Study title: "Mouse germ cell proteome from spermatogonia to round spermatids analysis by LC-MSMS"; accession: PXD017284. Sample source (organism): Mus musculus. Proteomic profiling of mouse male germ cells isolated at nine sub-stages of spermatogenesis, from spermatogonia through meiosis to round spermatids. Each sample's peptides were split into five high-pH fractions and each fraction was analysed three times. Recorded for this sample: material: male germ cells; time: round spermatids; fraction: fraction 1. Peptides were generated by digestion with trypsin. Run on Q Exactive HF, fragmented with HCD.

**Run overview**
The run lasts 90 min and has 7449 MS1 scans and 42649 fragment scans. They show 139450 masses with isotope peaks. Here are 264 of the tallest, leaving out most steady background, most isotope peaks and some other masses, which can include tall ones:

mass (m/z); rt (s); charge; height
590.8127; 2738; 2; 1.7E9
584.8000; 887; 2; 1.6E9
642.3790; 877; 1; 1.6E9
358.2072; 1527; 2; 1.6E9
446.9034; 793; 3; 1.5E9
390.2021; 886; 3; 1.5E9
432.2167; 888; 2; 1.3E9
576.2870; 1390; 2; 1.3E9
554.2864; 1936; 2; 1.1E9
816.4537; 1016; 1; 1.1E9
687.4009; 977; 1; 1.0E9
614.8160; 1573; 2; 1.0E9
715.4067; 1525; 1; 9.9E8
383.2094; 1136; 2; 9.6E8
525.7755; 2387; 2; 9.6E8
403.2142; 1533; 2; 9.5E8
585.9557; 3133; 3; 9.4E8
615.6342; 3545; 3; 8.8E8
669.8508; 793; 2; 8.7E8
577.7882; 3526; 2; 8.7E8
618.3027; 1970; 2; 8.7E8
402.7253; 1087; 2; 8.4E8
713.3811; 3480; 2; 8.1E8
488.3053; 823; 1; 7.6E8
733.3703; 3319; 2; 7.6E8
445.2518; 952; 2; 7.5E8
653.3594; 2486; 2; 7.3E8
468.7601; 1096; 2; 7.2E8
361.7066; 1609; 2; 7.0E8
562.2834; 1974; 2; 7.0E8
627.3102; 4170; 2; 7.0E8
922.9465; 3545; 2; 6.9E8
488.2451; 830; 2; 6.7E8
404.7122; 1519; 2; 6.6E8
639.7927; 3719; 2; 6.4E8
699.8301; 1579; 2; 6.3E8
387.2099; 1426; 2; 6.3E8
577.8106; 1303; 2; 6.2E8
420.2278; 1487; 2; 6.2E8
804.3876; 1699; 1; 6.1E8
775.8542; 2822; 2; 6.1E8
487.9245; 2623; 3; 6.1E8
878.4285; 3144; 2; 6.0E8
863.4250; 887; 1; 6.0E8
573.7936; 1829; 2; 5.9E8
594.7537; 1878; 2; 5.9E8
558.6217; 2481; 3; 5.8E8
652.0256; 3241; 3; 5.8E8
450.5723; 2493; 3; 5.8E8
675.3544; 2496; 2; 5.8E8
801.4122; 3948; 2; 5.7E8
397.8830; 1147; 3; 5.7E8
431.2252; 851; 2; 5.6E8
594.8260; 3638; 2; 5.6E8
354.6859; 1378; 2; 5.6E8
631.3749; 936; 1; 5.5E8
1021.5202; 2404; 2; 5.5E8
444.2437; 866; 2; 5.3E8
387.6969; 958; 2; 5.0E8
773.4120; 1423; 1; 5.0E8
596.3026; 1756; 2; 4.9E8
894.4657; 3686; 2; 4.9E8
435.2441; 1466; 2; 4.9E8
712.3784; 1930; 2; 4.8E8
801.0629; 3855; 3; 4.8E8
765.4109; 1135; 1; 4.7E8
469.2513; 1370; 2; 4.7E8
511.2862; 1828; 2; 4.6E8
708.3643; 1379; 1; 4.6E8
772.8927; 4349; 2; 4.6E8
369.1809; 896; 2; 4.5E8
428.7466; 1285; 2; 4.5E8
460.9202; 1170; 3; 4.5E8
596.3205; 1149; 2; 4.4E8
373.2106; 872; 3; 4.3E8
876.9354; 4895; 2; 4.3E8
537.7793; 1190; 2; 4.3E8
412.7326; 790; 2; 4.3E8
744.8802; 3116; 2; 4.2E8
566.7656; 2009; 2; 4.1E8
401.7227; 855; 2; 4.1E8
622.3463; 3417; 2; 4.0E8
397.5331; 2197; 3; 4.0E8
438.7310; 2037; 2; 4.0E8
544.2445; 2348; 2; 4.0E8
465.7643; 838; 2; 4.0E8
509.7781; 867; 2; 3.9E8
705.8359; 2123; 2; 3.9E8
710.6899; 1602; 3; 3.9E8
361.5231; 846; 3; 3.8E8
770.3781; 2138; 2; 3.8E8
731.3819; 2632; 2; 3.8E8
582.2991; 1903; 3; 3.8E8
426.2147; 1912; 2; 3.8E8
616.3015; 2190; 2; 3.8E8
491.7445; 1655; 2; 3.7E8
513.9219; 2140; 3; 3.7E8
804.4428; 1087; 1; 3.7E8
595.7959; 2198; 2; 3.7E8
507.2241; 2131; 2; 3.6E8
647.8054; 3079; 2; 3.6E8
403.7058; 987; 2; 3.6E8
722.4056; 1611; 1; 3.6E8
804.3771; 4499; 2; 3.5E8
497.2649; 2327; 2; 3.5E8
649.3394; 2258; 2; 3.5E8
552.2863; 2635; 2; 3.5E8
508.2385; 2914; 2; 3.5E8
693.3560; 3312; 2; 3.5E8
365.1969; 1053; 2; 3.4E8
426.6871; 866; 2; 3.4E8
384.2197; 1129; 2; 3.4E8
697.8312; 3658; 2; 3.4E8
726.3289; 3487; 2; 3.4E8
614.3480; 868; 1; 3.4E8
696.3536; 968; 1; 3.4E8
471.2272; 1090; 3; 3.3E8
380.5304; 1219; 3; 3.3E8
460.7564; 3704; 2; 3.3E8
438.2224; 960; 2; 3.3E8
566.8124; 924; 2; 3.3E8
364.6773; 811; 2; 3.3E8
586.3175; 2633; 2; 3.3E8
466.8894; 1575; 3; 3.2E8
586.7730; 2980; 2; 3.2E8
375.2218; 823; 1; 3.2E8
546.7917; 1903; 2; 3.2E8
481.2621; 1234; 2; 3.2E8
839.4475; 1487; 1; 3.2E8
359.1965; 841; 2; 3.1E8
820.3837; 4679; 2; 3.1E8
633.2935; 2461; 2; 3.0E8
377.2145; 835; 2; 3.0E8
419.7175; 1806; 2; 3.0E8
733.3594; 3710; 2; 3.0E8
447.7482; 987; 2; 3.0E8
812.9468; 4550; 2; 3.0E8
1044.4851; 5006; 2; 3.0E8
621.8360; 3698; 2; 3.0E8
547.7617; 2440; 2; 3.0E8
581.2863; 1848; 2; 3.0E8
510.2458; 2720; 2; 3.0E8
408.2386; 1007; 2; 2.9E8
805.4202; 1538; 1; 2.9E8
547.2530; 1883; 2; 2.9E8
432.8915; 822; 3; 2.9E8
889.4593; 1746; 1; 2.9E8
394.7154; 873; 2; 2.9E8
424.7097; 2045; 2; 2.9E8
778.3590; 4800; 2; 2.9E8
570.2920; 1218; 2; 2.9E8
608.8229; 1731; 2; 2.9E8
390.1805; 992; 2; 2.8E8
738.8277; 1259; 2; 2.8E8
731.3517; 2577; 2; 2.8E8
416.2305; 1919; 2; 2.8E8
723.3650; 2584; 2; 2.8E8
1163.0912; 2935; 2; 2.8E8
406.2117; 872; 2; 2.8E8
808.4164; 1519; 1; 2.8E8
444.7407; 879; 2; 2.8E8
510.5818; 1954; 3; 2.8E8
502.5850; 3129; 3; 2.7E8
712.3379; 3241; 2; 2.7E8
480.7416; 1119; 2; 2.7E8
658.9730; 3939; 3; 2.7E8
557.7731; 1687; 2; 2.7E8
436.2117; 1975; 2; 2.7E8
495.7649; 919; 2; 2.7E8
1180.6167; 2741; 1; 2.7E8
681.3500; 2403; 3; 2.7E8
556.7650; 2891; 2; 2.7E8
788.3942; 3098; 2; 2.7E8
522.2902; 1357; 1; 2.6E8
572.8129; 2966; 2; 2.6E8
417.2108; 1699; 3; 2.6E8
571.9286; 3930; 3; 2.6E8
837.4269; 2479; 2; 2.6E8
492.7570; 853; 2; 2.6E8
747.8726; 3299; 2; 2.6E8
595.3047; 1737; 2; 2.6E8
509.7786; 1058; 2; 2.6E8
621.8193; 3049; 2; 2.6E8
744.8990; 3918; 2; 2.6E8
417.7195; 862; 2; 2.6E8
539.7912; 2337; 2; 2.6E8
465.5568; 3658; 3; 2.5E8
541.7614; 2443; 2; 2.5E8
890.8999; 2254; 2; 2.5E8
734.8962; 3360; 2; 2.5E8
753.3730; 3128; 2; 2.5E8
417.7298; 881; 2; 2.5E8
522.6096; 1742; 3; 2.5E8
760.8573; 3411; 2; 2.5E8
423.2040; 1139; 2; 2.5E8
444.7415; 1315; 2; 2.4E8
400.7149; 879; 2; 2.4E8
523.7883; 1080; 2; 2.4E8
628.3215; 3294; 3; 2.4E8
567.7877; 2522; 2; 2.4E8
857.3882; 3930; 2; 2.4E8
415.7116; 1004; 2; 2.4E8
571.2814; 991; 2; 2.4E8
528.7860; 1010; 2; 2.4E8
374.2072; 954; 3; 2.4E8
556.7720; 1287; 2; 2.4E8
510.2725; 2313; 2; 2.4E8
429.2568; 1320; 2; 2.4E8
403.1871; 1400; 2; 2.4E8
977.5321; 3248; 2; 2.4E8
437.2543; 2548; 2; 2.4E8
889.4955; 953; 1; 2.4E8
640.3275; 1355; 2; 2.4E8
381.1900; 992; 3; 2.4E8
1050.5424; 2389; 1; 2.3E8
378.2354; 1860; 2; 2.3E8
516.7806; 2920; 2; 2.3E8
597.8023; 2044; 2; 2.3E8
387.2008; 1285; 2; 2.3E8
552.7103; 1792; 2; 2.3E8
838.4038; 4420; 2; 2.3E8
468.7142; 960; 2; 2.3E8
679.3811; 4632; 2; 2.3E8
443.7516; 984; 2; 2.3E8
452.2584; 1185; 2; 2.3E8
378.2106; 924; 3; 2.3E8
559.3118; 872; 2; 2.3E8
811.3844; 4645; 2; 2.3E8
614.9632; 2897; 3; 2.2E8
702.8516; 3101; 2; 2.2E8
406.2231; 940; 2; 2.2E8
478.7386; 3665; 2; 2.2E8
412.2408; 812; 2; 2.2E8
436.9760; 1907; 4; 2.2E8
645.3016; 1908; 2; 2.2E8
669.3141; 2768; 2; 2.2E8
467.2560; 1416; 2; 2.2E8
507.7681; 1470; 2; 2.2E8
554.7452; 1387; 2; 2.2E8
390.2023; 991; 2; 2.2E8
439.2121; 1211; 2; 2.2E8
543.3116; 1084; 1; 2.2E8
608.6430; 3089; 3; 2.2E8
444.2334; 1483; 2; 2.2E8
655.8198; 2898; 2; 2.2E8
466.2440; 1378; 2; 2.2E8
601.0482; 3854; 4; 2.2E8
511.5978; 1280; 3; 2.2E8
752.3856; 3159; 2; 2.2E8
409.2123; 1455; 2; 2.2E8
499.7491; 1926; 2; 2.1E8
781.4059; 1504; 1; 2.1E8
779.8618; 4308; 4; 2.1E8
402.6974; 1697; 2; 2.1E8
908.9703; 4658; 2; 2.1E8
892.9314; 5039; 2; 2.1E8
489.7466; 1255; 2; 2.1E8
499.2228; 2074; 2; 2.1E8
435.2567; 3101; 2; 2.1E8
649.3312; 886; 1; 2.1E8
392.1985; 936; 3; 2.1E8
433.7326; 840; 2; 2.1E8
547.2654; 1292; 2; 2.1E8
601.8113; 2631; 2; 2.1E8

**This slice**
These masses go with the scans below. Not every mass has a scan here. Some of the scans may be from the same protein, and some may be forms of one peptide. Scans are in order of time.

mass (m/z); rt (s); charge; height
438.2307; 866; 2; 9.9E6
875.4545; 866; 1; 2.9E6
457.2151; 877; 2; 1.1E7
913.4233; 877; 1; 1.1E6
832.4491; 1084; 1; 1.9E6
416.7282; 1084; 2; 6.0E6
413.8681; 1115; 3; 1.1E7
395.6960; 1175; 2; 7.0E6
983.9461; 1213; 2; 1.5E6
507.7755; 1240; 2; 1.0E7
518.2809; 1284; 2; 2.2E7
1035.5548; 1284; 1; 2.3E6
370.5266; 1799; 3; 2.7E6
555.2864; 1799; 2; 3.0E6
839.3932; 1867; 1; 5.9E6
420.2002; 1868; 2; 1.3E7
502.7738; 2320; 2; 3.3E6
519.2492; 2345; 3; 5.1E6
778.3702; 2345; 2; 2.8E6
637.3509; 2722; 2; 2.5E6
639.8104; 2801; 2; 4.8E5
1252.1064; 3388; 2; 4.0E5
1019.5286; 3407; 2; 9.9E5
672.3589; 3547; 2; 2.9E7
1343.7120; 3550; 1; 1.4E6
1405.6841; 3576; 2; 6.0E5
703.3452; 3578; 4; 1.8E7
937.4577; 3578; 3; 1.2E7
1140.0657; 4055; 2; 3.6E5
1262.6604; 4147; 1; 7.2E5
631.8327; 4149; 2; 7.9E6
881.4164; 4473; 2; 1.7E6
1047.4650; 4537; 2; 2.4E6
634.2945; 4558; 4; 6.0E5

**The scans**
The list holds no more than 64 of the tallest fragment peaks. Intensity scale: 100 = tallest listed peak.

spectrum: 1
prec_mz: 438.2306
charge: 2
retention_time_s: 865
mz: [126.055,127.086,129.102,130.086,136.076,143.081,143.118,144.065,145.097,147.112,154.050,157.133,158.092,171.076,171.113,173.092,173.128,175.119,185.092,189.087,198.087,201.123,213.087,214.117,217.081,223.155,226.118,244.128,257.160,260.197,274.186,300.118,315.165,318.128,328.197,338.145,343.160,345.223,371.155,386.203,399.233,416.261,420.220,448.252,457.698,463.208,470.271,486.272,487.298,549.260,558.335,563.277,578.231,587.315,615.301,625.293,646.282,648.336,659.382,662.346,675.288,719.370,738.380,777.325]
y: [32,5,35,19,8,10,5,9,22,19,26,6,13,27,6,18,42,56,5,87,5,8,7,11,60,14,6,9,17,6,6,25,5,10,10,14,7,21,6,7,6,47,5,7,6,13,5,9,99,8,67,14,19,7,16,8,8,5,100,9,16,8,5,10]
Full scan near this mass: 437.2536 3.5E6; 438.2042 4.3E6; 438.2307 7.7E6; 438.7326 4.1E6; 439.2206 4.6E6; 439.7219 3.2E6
Identified fragments: {"int AA": 143.08, "int AV-CO": 143.12, "int TA-CO": 145.10, "y1-NH3": 158.09, "int AV": 171.11, "int TA": 173.09, "y1": 175.12, "a2": 189.09, "int AAA": 214.12, "b2": 217.08, "int TAA-H2O": 226.12, "int TAA": 244.13, "y2-NH3": 257.16, "y2": 274.19, "b3-H2O": 300.12, "int TAAA": 315.17, "b3": 318.13, "y3-NH3": 328.20, "y3": 345.22, "b4-H2O": 371.16, "y8-NH3^2+": 386.20, "y4-NH3": 399.23, "y4": 416.26, "y5-NH3": 470.27, "y5": 487.30, "y6": 558.34, "y7": 659.38}
Best match: SETAAAAVR
Certainty: 99%
Source protein: Ubiquitin-like modifier-activating enzyme 1 Y (Uba1y, P31254)

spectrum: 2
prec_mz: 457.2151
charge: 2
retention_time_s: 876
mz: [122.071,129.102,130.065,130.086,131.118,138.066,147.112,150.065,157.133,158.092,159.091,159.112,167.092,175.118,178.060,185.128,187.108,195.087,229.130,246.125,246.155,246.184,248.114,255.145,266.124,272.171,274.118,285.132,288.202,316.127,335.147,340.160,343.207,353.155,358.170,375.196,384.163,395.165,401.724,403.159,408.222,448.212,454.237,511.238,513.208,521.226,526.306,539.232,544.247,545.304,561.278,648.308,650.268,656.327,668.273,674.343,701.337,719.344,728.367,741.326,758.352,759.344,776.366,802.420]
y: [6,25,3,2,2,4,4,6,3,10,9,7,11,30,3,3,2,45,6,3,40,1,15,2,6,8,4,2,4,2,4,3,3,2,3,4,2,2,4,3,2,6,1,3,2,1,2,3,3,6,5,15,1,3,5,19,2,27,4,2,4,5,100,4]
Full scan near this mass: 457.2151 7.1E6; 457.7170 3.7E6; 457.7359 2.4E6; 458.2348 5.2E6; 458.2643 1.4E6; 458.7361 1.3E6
Identified fragments: {"y1-NH3": 158.09, "immonium W": 159.09, "a2": 167.09, "y1": 175.12, "b2": 195.09, "y2-NH3": 229.13, "int SW-CO": 246.13, "y2": 246.16, "b3-H2O": 248.11, "b3": 266.12, "int SW": 274.12, "int WE": 316.13, "b4-H2O": 335.15, "b4": 353.16, "y3-NH3": 358.17, "y3": 375.20, "int SWE": 403.16, "precursor-H2O^2+": 448.21, "a5": 511.24, "b5-H2O": 521.23, "b5": 539.23, "y4-NH3": 544.25, "y4": 561.28, "y5": 648.31, "b6-H2O": 650.27, "b6": 668.27, "y6-H2O": 701.34, "y6": 719.34, "y7-H2O": 758.35, "y7-NH3": 759.34, "y7": 776.37}
Best match: HGASWEAR
Certainty: 99%
Source protein: Fibronectin type 3 and ankyrin repeat domains 1 protein (Fank1, Q9DAM9)

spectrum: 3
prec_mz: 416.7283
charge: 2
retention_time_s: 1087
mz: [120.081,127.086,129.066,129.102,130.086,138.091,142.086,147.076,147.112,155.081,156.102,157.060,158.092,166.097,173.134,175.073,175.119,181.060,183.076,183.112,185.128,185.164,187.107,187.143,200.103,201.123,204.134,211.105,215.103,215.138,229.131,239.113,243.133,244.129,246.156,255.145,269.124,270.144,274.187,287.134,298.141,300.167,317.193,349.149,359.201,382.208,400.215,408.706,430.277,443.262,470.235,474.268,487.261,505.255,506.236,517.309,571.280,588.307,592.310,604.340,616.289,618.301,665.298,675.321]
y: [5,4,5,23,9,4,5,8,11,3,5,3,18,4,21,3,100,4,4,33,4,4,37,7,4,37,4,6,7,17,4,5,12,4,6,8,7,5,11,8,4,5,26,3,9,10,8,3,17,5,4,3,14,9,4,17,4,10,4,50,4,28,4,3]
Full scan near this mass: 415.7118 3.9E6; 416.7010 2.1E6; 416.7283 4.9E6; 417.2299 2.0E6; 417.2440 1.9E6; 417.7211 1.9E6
Identified fragments: {"int SS-CO": 147.08, "int SS-H2O": 157.06, "y1-NH3": 158.09, "int SS": 175.07, "y1": 175.12, "int LA": 185.13, "int VS": 187.11, "a2": 201.12, "b2-H2O": 211.11, "y2-NH3": 229.13, "y2": 246.16, "b3-H2O": 298.14, "y3-NH3": 300.17, "y3": 317.19, "y4": 430.28, "y5": 517.31, "y6": 604.34}
Best match: EVSSLAAR
Certainty: 99%
Source protein: Testis-specific serine kinase substrate (Tsks, O54887)

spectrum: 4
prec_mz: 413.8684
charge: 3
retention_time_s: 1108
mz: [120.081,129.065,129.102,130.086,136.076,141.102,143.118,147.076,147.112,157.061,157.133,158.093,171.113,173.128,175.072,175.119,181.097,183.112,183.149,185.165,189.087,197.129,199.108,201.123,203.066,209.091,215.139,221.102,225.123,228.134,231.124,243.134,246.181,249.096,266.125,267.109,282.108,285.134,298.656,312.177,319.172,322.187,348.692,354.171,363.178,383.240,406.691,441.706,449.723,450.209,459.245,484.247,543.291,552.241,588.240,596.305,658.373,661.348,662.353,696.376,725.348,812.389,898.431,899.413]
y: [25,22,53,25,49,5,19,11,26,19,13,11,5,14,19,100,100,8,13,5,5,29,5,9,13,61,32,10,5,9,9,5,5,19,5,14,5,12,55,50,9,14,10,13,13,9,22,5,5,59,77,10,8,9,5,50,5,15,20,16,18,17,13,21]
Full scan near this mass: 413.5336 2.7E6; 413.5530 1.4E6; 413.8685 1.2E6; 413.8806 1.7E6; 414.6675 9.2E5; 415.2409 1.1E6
Identified fragments: {"immonium F": 120.08, "int SS-CO": 147.08, "int SS-H2O": 157.06, "y1-NH3": 158.09, "int IS-CO": 173.13, "int SS": 175.07, "y1": 175.12, "int IS-H2O": 183.11, "a2": 199.11, "int IS": 201.12, "b2-H2O": 209.09, "int EH-H2O": 249.10, "int EH": 267.11, "int HF": 285.13, "y4^2+": 298.66, "y2": 312.18, "y5-H2O^2+": 354.17, "y5^2+": 363.18, "y6^2+": 406.69, "y7^2+": 450.21, "y3": 459.25, "y4": 596.31, "y5": 725.35, "y7": 899.41}
Best match: EPISSEHFHR selected as M+1
Certainty: 99%
Source protein: Fibronectin type 3 and ankyrin repeat domains 1 protein (Fank1, Q9DAM9)

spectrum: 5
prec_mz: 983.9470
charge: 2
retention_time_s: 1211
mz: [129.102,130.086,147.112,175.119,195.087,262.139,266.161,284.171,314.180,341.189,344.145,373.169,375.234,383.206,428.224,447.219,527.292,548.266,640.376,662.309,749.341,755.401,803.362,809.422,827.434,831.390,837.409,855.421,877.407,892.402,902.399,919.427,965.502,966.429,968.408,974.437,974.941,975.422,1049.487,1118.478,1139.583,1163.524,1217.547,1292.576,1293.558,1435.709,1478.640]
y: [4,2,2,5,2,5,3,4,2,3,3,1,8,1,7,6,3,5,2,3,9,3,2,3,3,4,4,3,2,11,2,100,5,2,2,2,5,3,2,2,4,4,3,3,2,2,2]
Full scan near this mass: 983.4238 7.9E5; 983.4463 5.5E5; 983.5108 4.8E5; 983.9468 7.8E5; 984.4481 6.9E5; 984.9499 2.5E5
Identified fragments: {"y1-H2O": 129.10, "y1-NH3": 130.09, "y1": 147.11, "y2": 262.14, "b3": 314.18, "y3-NH3": 373.17, "b4-H2O": 383.21, "y4": 447.22, "y5": 548.27, "y6": 662.31, "y7": 749.34, "b7": 803.36, "y8-NH3": 831.39, "precursor-H2O^2+": 974.44, "precursor-NH3^2+": 974.94, "y10": 1049.49, "b10": 1118.48, "y11": 1163.52, "b11": 1217.55, "y12": 1292.58, "y13": 1478.64}
Best match: KGQSSWENSNVSNTGQDK selected as M+1
Certainty: 99%
Source protein: Centromere protein C (Cenpc, P49452)

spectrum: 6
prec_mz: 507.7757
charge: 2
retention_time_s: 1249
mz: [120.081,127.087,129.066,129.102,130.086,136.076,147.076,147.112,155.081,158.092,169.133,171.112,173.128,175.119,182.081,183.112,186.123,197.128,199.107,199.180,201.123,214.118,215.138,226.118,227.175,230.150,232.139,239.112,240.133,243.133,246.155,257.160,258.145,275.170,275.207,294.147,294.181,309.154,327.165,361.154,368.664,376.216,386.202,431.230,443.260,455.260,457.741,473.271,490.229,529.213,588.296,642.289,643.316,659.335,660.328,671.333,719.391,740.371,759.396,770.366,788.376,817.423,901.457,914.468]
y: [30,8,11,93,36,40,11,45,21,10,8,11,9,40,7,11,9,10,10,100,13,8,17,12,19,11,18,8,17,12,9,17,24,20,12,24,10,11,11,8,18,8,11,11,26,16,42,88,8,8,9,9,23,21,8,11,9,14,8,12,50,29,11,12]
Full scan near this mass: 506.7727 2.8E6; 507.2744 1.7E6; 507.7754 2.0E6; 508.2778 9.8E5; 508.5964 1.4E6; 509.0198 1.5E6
Identified fragments: {"y1-H2O": 129.10, "y1-NH3": 130.09, "y1": 147.11, "a2": 199.18, "b2": 227.18, "y2-H2O": 257.16, "y2-NH3": 258.15, "y2": 275.17, "int PTQ-H2O": 309.15, "int PTQ": 327.17, "y3": 376.22, "y4-H2O": 455.26, "y4": 473.27, "y5": 588.30, "y6": 659.34, "b7": 740.37, "y7-H2O": 770.37, "y7": 788.38, "y8": 901.46}
Best match: IIEADPTQK
Certainty: 99%
Source protein: Centromere protein C (Cenpc, P49452)

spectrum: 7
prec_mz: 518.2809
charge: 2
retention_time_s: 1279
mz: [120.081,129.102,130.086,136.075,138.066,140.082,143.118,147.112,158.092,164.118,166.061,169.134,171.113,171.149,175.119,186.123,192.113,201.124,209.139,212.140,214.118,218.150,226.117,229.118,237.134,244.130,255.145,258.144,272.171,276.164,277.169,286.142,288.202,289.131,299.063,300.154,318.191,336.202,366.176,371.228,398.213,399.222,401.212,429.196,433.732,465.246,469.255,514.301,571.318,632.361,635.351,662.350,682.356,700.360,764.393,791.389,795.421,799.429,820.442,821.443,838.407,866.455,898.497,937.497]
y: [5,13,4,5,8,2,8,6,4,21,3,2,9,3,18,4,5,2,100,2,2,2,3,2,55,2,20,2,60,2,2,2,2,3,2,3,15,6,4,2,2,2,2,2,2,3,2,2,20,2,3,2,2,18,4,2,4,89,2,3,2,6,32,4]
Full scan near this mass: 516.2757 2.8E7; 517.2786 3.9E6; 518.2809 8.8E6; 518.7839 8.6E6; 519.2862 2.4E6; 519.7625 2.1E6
Identified fragments: {"y1-NH3": 158.09, "y1": 175.12, "int VE-CO": 201.12, "a2": 209.14, "int VE": 229.12, "b2": 237.13, "y2-NH3": 255.15, "y2": 272.17, "int EGL": 300.15, "b3-H2O": 318.19, "b3": 336.20, "int VEGL": 399.22, "y3": 401.21, "int EGLE": 429.20, "b4": 465.25, "y4": 514.30, "y5": 571.32, "b6": 635.35, "y6-H2O": 682.36, "y6": 700.36, "b7": 764.39, "y7": 799.43, "y8": 898.50}
Best match: HVVEGLEPR
Certainty: 99%
Source protein: Fibronectin type 3 and ankyrin repeat domains 1 protein (Fank1, Q9DAM9)
Further peaks fit a co-eluting peptide: VAAYDKLEK, 2+, precursor 518.79. Ions: y1 147.11, b2 171.11, y5 632.36, y6 795.42, y7 866.46, y8 937.50

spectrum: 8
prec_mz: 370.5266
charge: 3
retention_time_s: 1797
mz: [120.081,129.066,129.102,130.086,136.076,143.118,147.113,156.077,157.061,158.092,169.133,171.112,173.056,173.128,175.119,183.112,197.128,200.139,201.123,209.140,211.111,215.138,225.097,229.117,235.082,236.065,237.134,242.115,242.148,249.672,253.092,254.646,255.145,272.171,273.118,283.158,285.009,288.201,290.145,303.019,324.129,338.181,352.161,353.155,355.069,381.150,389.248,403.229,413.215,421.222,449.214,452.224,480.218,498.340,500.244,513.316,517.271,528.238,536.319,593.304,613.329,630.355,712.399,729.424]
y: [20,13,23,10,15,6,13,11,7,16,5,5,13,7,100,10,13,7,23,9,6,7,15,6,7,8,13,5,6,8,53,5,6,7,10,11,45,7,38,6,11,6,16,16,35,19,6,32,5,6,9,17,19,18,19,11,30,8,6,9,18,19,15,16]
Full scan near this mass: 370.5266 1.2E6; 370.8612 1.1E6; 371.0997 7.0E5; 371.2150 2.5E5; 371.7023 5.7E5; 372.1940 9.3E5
Identified fragments: {"b2": 129.07, "y1-NH3": 158.09, "y1": 175.12, "y2-NH3": 273.12, "y2": 290.15, "int ADH": 324.13, "int DHV": 352.16, "a4": 353.16, "b4": 381.15, "y3": 403.23, "a5": 452.22, "b5": 480.22, "y4-NH3": 500.24, "y4": 517.27, "b6": 593.30, "y5-NH3": 613.33, "y5": 630.36, "y6-NH3": 712.40, "y6": 729.42}
Best match: GADHVLNLDR
Certainty: 99%
Source protein: Testis-specific serine kinase substrate (Tsks, O54887)

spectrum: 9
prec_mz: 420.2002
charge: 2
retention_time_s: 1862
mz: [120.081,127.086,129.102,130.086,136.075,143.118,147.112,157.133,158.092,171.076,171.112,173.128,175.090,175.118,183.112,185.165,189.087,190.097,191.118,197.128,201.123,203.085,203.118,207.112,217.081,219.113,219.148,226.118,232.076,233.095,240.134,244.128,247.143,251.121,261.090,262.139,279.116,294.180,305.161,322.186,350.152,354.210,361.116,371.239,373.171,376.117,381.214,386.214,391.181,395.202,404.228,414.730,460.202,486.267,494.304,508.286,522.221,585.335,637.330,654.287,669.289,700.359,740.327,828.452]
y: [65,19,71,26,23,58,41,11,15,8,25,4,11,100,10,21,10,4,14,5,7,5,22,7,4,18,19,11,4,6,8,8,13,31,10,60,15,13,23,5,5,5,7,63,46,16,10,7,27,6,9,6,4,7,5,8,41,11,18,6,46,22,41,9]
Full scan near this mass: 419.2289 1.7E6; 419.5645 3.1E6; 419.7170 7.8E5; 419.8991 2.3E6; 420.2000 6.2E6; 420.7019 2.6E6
Identified fragments: {"immonium F": 120.08, "y1-H2O": 129.10, "y1-NH3": 130.09, "a2": 143.12, "y1": 147.11, "b2": 171.11, "y2-H2O": 244.13, "y2": 262.14, "int AFM": 350.15, "y3-H2O": 373.17, "int MED": 376.12, "y3": 391.18, "y4": 522.22, "y5": 669.29, "y6": 740.33}
Best match: VAFMEDK
Certainty: 99%
Source protein: Ubiquitin-like modifier-activating enzyme 1 Y (Uba1y, P31254)
Further peaks fit a co-eluting peptide: VLSEKDVDPVR, 3+, precursor 419.56. Ions: y1 175.12, y3 371.24, y4 486.27, y5 585.34, y6 700.36, y7 828.45

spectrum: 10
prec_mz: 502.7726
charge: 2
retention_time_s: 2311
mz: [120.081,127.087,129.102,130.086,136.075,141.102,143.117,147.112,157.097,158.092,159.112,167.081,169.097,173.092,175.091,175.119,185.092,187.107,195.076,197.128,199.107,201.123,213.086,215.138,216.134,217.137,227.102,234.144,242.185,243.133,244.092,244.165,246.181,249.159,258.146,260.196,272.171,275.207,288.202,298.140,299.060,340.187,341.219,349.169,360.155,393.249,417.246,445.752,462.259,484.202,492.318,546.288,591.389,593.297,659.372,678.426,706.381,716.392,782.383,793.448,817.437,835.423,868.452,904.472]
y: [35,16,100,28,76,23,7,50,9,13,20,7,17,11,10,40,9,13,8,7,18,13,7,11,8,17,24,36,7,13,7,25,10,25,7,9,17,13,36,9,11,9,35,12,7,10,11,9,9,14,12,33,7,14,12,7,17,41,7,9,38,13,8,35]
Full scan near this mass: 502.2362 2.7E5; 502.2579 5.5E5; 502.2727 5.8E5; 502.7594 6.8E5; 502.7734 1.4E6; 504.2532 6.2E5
Identified fragments: {"y1-NH3": 158.09, "a2": 159.11, "b2-H2O": 169.10, "y1": 175.12, "b2": 187.11, "y2": 288.20, "y3": 417.25, "y4": 546.29, "y5": 659.37, "y6": 716.39, "y7": 817.44, "y8": 904.47}
Best match: VSTGLEELR selected as M+1
Certainty: 99%
Source protein: Testis-specific serine kinase substrate (Tsks, O54887)

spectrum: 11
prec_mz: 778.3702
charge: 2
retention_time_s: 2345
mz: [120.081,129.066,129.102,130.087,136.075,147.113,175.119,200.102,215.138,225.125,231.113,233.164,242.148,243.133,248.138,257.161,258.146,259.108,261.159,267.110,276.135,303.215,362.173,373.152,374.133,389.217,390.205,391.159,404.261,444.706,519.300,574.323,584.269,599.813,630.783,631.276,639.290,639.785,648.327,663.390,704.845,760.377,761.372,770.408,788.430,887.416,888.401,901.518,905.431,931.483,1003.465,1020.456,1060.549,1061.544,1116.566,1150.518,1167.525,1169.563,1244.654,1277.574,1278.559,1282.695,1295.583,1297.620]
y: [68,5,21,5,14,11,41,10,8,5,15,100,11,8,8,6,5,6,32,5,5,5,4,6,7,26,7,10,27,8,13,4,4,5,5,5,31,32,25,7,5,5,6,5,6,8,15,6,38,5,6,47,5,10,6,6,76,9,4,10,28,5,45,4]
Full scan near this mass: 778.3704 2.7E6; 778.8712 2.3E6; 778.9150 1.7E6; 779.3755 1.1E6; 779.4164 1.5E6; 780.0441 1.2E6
Identified fragments: {"immonium F": 120.08, "y1": 175.12, "a2": 233.16, "int IQ": 242.15, "int QF-CO": 248.14, "b2": 261.16, "int QF": 276.14, "y2": 303.22, "b3": 389.22, "int QFD": 391.16, "y3": 404.26, "y7-NH3^2+": 444.71, "y9^2+": 584.27, "y10-H2O^2+": 639.29, "y10-NH3^2+": 639.79, "y5": 648.33, "y11^2+": 704.85, "y7-H2O": 887.42, "y7-NH3": 888.40, "y7": 905.43, "y8": 1020.46, "y9": 1167.53, "y10-H2O": 1277.57, "y10-NH3": 1278.56, "y10": 1295.58}
Best match: FIQFDQEEDTKR
Certainty: 99%
Source protein: Ufm1-specific protease 2 (Ufsp2, Q99K23)

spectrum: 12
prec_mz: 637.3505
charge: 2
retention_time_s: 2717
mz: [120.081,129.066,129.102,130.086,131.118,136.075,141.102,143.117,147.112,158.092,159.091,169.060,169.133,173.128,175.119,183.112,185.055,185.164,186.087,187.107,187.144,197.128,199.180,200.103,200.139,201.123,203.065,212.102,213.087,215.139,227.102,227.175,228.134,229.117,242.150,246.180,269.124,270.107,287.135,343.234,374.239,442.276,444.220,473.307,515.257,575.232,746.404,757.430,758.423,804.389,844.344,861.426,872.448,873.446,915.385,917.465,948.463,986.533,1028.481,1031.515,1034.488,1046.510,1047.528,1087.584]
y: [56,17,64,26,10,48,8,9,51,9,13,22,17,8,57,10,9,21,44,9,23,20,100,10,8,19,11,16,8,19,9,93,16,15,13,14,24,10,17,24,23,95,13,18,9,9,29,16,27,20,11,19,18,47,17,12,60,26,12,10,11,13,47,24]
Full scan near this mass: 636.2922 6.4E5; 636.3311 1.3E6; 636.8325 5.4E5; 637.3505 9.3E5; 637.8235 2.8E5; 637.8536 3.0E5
Identified fragments: {"y1-H2O": 129.10, "y1-NH3": 130.09, "y1": 147.11, "a2": 199.18, "b2": 227.18, "y3": 374.24, "y4": 473.31, "y7": 746.40, "y8": 861.43, "y9": 948.46, "y10": 1047.53}
Best match: ILVSN[Deamidated]GTDVNLK
Certainty: 99%
Source protein: Fibronectin type 3 and ankyrin repeat domains 1 protein (Fank1, Q9DAM9)

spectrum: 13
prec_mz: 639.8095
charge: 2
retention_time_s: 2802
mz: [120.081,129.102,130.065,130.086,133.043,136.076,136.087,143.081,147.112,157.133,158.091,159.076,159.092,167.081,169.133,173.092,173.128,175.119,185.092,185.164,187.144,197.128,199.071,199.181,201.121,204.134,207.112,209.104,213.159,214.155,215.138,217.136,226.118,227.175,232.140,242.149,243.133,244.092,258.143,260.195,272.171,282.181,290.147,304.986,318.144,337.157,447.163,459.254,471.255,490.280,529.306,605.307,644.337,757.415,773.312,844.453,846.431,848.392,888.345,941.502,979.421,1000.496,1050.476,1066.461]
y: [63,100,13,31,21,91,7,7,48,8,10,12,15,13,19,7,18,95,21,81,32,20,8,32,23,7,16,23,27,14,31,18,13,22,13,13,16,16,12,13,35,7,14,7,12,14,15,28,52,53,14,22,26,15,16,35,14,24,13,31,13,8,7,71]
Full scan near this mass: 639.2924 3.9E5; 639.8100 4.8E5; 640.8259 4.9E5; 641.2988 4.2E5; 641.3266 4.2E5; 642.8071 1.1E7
Identified fragments: {"y1-NH3": 158.09, "y1": 175.12, "a2": 185.16, "b2": 213.16, "b3-H2O": 282.18, "y4": 490.28, "y5": 605.31, "y7": 848.39, "y9": 1066.46}
Best match: IVSMNEN[Deamidated]MALR
Certainty: 98%
Source protein: Phosphatidate cytidylyltransferase, mitochondrial (Tamm41, Q3TUH1)

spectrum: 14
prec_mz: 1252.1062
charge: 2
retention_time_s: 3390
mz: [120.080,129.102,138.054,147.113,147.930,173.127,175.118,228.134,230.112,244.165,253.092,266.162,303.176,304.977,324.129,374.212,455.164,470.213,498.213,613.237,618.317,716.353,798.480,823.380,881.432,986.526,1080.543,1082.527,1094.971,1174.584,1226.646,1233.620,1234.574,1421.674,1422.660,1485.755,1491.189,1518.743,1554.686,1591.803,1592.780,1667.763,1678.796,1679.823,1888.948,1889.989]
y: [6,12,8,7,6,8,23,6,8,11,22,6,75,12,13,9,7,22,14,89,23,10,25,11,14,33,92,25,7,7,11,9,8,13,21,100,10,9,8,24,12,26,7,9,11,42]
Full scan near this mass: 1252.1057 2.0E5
Identified fragments: {"y1": 175.12, "int HD": 253.09, "y2": 303.18, "int AHD": 324.13, "a5": 470.21, "b5": 498.21, "b6": 613.24, "y5": 618.32, "b8": 823.38, "y9": 1080.54, "b14": 1421.67, "b15": 1518.74, "y14": 1591.80, "y17": 1888.95}
Best match: SAMAHDPISPVLSDPHLDTVDQR selected as M+2
Certainty: 90%
Source protein: Glycosaminoglycan xylosylkinase (Fam20b, Q8VCS3)

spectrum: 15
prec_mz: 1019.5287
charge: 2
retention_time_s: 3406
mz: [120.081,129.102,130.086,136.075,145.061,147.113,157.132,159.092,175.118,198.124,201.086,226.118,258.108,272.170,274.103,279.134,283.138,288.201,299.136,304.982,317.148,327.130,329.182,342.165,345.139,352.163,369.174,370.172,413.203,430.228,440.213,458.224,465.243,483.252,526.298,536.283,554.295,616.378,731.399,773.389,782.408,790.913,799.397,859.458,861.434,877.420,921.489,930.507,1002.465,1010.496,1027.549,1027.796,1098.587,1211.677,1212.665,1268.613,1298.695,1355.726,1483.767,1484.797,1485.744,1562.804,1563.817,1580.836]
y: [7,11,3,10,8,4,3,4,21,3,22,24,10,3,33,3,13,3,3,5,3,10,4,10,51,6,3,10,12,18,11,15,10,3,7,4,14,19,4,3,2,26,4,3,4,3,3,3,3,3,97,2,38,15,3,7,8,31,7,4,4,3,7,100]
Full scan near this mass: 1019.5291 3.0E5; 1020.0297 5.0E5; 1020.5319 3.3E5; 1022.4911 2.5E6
Identified fragments: {"b2": 145.06, "y1": 175.12, "int PQ-CO": 198.12, "int EA": 201.09, "int PQ": 226.12, "int GEA": 258.11, "b3": 274.10, "int PQG": 283.14, "y2": 288.20, "b4-H2O": 327.13, "int SQL": 329.18, "b4": 345.14, "int PQGS": 370.17, "a5": 430.23, "b5-H2O": 440.21, "b5": 458.22, "int PQGSL": 483.25, "int PQGSLA": 554.30, "y5": 616.38, "y6": 731.40, "y15-NH3^2+": 782.41, "y15^2+": 790.91, "y7": 859.46, "y8": 930.51, "y9": 1027.55, "y10": 1098.59, "y11": 1211.68, "y12": 1298.70, "y13": 1355.73, "y14": 1483.77, "y15-H2O": 1562.80, "y15-NH3": 1563.82, "y15": 1580.84}
Best match: SGEALPQGSLAPAQDSQLIR
Certainty: 99%
Source protein: Ubiquilin-3 (Ubqln3, Q8C5U9)

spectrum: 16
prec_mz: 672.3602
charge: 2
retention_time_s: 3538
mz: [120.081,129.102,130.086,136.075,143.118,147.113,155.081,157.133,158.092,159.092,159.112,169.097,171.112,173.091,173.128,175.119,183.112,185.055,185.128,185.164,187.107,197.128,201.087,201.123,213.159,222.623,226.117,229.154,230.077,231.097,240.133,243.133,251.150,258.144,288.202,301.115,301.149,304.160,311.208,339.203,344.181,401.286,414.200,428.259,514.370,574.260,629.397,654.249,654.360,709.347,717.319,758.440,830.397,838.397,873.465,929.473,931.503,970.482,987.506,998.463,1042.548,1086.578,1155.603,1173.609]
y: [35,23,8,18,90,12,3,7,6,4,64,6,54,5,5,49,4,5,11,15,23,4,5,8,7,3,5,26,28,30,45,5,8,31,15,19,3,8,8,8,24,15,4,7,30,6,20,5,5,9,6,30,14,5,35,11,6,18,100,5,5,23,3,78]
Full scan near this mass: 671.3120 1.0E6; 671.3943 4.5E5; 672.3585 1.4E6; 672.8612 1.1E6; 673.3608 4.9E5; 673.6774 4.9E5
Identified fragments: {"a2": 143.12, "y1-NH3": 158.09, "int VS-CO": 159.11, "int VS-H2O": 169.10, "b2": 171.11, "y1": 175.12, "int VS": 187.11, "int ND": 230.08, "b3-H2O": 240.13, "b3": 258.14, "y2": 288.20, "int SVN": 301.15, "b4-H2O": 339.20, "y3": 401.29, "y4": 514.37, "y5": 629.40, "y6": 758.44, "y7": 873.47, "y8-NH3": 970.48, "y8": 987.51, "y9": 1086.58, "y10-H2O": 1155.60, "y10": 1173.61}
Best match: AVSVNDEDLLLR
Certainty: 99%
Source protein: Fibronectin type 3 and ankyrin repeat domains 1 protein (Fank1, Q9DAM9)

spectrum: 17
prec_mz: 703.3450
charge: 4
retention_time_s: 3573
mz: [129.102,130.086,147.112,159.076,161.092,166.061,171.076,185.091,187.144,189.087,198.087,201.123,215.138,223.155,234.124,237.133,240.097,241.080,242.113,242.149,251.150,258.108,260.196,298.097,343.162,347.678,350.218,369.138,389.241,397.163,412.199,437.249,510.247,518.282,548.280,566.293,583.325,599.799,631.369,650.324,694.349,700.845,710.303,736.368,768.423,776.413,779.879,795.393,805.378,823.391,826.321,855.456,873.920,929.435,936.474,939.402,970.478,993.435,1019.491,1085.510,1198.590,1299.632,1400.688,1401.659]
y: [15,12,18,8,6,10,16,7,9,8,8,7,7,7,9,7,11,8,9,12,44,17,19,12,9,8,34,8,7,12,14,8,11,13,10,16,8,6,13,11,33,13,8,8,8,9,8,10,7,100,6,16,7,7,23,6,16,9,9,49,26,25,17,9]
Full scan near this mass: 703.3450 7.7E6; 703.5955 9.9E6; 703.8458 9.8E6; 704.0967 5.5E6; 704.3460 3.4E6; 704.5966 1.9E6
Identified fragments: {"y1-H2O": 129.10, "y1-NH3": 130.09, "y1": 147.11, "int SA": 159.08, "int ST-CO": 161.09, "int ST-H2O": 171.08, "int TI-CO": 187.14, "int ST": 189.09, "int TI": 215.14, "a2": 223.16, "int HV": 237.13, "int EQ-H2O": 240.10, "int LQ": 242.15, "b2": 251.15, "int EQ": 258.11, "y2": 260.20, "b6^2+": 347.68, "b3": 350.22, "y3": 389.24, "b7^2+": 412.20, "b4": 437.25, "y4": 518.28, "b5-H2O": 548.28, "b5": 566.29, "y10^2+": 599.80, "y5": 631.37, "y11^2+": 650.32, "b6": 694.35, "y12^2+": 700.85, "y13^2+": 736.37, "y6": 768.42, "y14^2+": 779.88, "a7": 795.39, "b7-H2O": 805.38, "b7": 823.39, "y7": 855.46, "y16^2+": 873.92, "y17-NH3^2+": 929.44, "b8": 936.47, "y8": 970.48, "y9": 1085.51, "y10": 1198.59, "y11": 1299.63, "y12": 1400.69}
Best match: IHVSEQELQSTSATTIDDSHLEELK
Certainty: 99%
Source protein: Ubiquitin-like modifier-activating enzyme 1 Y (Uba1y, P31254)

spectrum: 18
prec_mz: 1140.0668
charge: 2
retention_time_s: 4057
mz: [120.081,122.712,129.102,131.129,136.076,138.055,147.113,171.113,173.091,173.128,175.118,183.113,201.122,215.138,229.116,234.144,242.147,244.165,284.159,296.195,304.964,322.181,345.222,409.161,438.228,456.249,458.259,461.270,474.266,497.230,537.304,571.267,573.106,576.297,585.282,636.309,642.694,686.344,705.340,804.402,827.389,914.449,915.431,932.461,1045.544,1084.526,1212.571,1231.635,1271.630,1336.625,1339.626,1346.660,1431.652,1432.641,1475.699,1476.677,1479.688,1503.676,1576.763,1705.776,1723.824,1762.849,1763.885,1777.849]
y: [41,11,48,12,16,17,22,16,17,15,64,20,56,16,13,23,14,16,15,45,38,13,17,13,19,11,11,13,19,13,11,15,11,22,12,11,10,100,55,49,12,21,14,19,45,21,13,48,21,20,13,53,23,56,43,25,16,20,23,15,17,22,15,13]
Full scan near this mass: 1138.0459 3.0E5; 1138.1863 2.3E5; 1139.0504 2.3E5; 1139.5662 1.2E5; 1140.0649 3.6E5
Identified fragments: {"y1-H2O": 129.10, "y1": 147.11, "a2": 173.13, "b2-H2O": 183.11, "b2": 201.12, "y2": 234.14, "b3-H2O": 296.20, "y4": 461.27, "y5": 576.30, "y6": 705.34, "y7": 804.40, "b9-H2O": 914.45, "y8-NH3": 915.43, "b9": 932.46, "y9": 1045.54, "y11": 1231.64, "b13": 1346.66, "y13": 1475.70, "y14": 1576.76}
Best match: VTLSTAETEN[Deamidated]SVLQVEDNLSK selected as M+1
Certainty: 90%
Source protein: Centromere protein C (Cenpc, P49452)

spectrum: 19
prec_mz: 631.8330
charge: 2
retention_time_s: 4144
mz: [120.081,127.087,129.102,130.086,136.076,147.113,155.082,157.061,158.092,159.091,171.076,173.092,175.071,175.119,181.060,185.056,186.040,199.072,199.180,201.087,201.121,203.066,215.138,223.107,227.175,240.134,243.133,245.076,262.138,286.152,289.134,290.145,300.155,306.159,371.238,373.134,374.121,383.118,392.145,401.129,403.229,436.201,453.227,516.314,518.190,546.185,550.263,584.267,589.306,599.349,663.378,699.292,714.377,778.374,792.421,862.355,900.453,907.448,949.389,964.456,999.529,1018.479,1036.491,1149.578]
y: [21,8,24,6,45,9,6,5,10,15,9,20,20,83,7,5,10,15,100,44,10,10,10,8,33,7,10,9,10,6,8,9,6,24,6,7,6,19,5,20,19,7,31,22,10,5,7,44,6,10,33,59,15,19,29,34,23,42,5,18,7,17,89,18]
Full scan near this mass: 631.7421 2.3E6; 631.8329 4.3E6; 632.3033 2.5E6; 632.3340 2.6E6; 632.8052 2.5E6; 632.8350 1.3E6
Identified fragments: {"immonium F": 120.08, "y1-NH3": 158.09, "y1": 175.12, "a2": 199.18, "int LE-CO": 215.14, "b2": 227.18, "int LE": 243.13, "int ED": 245.08, "y2": 290.15, "int EDE": 374.12, "int DEF": 392.15, "y3": 403.23, "y4": 516.31, "y5": 663.38, "y6": 792.42, "y7": 907.45, "y8-H2O": 1018.48, "y8": 1036.49, "y9": 1149.58}
Best match: LLEDEFIIDR
Certainty: 99%
Source protein: Centromere protein C (Cenpc, P49452)

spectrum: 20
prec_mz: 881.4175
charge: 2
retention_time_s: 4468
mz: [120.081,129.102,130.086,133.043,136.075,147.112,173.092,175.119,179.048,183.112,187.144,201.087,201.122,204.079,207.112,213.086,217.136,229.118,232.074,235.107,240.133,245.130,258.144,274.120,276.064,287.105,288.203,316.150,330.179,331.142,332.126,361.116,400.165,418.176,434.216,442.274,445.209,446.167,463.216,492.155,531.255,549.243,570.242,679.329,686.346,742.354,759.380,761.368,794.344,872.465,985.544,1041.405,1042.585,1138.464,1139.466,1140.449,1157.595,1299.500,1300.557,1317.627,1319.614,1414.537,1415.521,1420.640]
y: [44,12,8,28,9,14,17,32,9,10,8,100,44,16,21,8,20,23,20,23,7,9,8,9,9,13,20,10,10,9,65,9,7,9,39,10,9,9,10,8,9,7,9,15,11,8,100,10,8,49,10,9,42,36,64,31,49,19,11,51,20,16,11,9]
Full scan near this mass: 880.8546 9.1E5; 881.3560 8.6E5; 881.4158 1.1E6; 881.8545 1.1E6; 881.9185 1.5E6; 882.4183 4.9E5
Identified fragments: {"immonium C(cam)": 133.04, "a2": 173.09, "y1": 175.12, "b2": 201.09, "int ID-CO": 201.12, "int MI-CO": 217.14, "int ID": 229.12, "int MI": 245.13, "int IC[Carbamidomethyl]": 274.12, "int C[Carbamidomethyl]N[Deamidated]": 276.06, "b3": 332.13, "y3": 434.22, "b4": 445.21, "int IC[Carbamidomethyl]N[Deamidated]G": 446.17, "y4": 549.24, "y6-NH3": 742.35, "y6": 759.38, "y7": 872.47, "y8": 985.54, "y10": 1157.60, "y11": 1317.63}
Best match: AEMIC[Carbamidomethyl]N[Deamidated]GILPIDQMR
Certainty: 99%
Source protein: Large subunit GTPase 1 homolog (Lsg1, Q3UM18)

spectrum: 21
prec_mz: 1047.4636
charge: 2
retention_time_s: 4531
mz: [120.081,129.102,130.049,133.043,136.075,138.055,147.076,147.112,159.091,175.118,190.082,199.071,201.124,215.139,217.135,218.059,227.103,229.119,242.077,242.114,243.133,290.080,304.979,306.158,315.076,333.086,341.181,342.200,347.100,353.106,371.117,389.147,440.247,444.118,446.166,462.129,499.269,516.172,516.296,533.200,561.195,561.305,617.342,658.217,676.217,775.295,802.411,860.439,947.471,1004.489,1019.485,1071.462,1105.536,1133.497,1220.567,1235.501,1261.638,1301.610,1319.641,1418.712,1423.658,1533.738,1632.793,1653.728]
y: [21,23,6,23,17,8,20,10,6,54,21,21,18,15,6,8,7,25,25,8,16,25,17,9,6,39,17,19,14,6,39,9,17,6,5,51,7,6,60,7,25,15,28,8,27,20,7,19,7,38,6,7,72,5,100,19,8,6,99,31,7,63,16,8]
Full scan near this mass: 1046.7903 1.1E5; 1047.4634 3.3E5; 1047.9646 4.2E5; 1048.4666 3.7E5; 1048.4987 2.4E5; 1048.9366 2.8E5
Identified fragments: {"immonium C(cam)": 133.04, "immonium W": 159.09, "y1": 175.12, "int EV-CO": 201.12, "int GC[Carbamidomethyl]": 218.06, "int EV": 229.12, "int C[Carbamidomethyl]E": 290.08, "y2": 306.16, "b3-H2O": 315.08, "b3": 333.09, "int GC[Carbamidomethyl]E": 347.10, "int C[Carbamidomethyl]EV": 389.15, "b4-H2O": 444.12, "int GC[Carbamidomethyl]EV": 446.17, "b4": 462.13, "y4-NH3": 499.27, "y4": 516.30, "a5": 533.20, "b5": 561.20, "y5": 617.34, "b6-H2O": 658.22, "b6": 676.22, "b7": 775.30, "y7": 860.44, "y8": 947.47, "y9": 1004.49, "y10": 1105.54, "y11": 1220.57, "y12-H2O": 1301.61, "y12": 1319.64, "y13": 1418.71, "y14": 1533.74, "y15": 1632.79}
Best match: DGC[Carbamidomethyl]EVDVVDTGSGWTPLMR
Certainty: 99%
Source protein: Fibronectin type 3 and ankyrin repeat domains 1 protein (Fank1, Q9DAM9)

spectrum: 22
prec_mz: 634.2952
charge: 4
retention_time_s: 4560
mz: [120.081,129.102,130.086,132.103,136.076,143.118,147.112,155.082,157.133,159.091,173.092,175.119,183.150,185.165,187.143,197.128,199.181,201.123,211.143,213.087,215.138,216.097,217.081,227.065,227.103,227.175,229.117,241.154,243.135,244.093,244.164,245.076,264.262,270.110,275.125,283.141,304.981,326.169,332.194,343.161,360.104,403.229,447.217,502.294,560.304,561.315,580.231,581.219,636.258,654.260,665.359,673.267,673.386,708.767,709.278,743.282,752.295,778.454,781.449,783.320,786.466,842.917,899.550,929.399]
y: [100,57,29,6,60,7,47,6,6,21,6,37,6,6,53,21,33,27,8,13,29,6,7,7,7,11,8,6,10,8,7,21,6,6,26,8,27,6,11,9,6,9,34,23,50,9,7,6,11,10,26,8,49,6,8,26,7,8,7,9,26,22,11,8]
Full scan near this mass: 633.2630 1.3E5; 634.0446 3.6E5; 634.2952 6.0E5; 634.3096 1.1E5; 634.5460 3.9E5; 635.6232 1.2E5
Identified fragments: {"immonium F": 120.08, "y1-H2O": 129.10, "y1-NH3": 130.09, "immonium Y": 136.08, "y1": 147.11, "int LI-CO": 199.18, "y2-NH3": 201.12, "int GAS": 216.10, "int ES": 217.08, "int DE-H2O": 227.07, "int LI": 227.18, "int LD": 229.12, "int QD": 244.09, "int DE": 245.08, "b2": 275.13, "y3": 332.19, "int LDN": 343.16, "int DDE": 360.10, "y4": 447.22, "y5": 560.30, "b9^2+": 580.23, "b5-H2O": 636.26, "b5": 654.26, "b11^2+": 673.27, "y6": 673.39, "b12^2+": 708.77, "b13-H2O^2+": 743.28, "b13^2+": 752.30, "b6-H2O": 783.32, "y7": 786.47, "y8": 899.55, "b7": 929.40}
Best match: HHYESFQDDEGASMLILLDNAK selected as M+1
Certainty: 99%
Source protein: Glycosaminoglycan xylosylkinase (Fam20b, Q8VCS3)

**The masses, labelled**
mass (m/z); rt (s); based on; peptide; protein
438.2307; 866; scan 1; SETAAAAVR; Uba1y
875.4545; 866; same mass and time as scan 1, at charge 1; SETAAAAVR; Uba1y
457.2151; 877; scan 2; HGASWEAR; Fank1
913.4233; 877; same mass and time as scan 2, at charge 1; HGASWEAR; Fank1
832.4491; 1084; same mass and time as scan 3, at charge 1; EVSSLAAR; Tsks
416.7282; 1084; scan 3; EVSSLAAR; Tsks
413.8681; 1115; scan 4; EPISSEHFHR selected as M+1; Fank1
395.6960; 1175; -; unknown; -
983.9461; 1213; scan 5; KGQSSWENSNVSNTGQDK selected as M+1; Cenpc
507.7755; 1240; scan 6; IIEADPTQK; Cenpc
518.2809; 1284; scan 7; HVVEGLEPR; Fank1
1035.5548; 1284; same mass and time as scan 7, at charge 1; HVVEGLEPR; Fank1
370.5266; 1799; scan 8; GADHVLNLDR; Tsks
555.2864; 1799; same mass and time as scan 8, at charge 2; GADHVLNLDR; Tsks
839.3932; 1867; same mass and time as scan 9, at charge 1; VAFMEDK; Uba1y
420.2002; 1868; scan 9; VAFMEDK; Uba1y
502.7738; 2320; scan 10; VSTGLEELR selected as M+1; Tsks
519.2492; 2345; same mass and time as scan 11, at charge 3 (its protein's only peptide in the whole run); FIQFDQEEDTKR; Ufsp2 (rests on one peptide)
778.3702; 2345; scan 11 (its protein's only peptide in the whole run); FIQFDQEEDTKR; Ufsp2 (rests on one peptide)
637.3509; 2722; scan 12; ILVSN[Deamidated]GTDVNLK; Fank1
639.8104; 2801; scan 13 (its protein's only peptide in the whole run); IVSMNEN[Deamidated]MALR; Tamm41 (rests on one peptide)
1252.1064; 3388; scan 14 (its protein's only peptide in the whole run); SAMAHDPISPVLSDPHLDTVDQR selected as M+2; Fam20b (rests on one peptide)
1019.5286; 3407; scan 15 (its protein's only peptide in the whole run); SGEALPQGSLAPAQDSQLIR; Ubqln3 (rests on one peptide)
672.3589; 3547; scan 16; AVSVNDEDLLLR; Fank1
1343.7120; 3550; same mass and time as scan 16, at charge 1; AVSVNDEDLLLR; Fank1
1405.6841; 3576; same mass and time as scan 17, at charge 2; IHVSEQELQSTSATTIDDSHLEELK; Uba1y
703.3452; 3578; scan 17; IHVSEQELQSTSATTIDDSHLEELK; Uba1y
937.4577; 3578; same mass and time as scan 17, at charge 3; IHVSEQELQSTSATTIDDSHLEELK; Uba1y
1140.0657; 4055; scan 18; VTLSTAETEN[Deamidated]SVLQVEDNLSK selected as M+1; Cenpc
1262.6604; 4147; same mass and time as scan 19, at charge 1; LLEDEFIIDR; Cenpc
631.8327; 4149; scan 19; LLEDEFIIDR; Cenpc
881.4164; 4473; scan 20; AEMIC[Carbamidomethyl]N[Deamidated]GILPIDQMR; Lsg1
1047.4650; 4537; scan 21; DGC[Carbamidomethyl]EVDVVDTGSGWTPLMR; Fank1
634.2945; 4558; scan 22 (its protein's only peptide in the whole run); HHYESFQDDEGASMLILLDNAK selected as M+1; Fam20b (rests on one peptide)

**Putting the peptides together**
- Scans 1, 9 and 17: 3 peptides of Ubiquitin-like modifier-activating enzyme 1 Y (Uba1y, P31254). These scans cover residues 436-442, 528-536 and 806-830 of its 1058 residues.
- Scans 2, 4, 7, 12, 16 and 21: 6 peptides of Fibronectin type 3 and ankyrin repeat domains 1 protein (Fank1, Q9DAM9). These scans cover residues 70-78, 107-128, 162-173, 199-206 and 232-250 of its 344 residues.
- Scans 3, 8 and 10: 3 peptides of Testis-specific serine kinase substrate (Tsks, O54887). These scans cover residues 316-324, 326-333 and 427-436 of its 585 residues.
- Scans 5, 6, 18 and 19: 4 peptides of Centromere protein C (Cenpc, P49452). These scans cover residues 183-203, 267-276, 401-418 and 584-592 of its 906 residues.
- Scans 14 and 22: 2 peptides of Glycosaminoglycan xylosylkinase (Fam20b, Q8VCS3). These scans cover residues 291-312 and 356-378 of its 409 residues.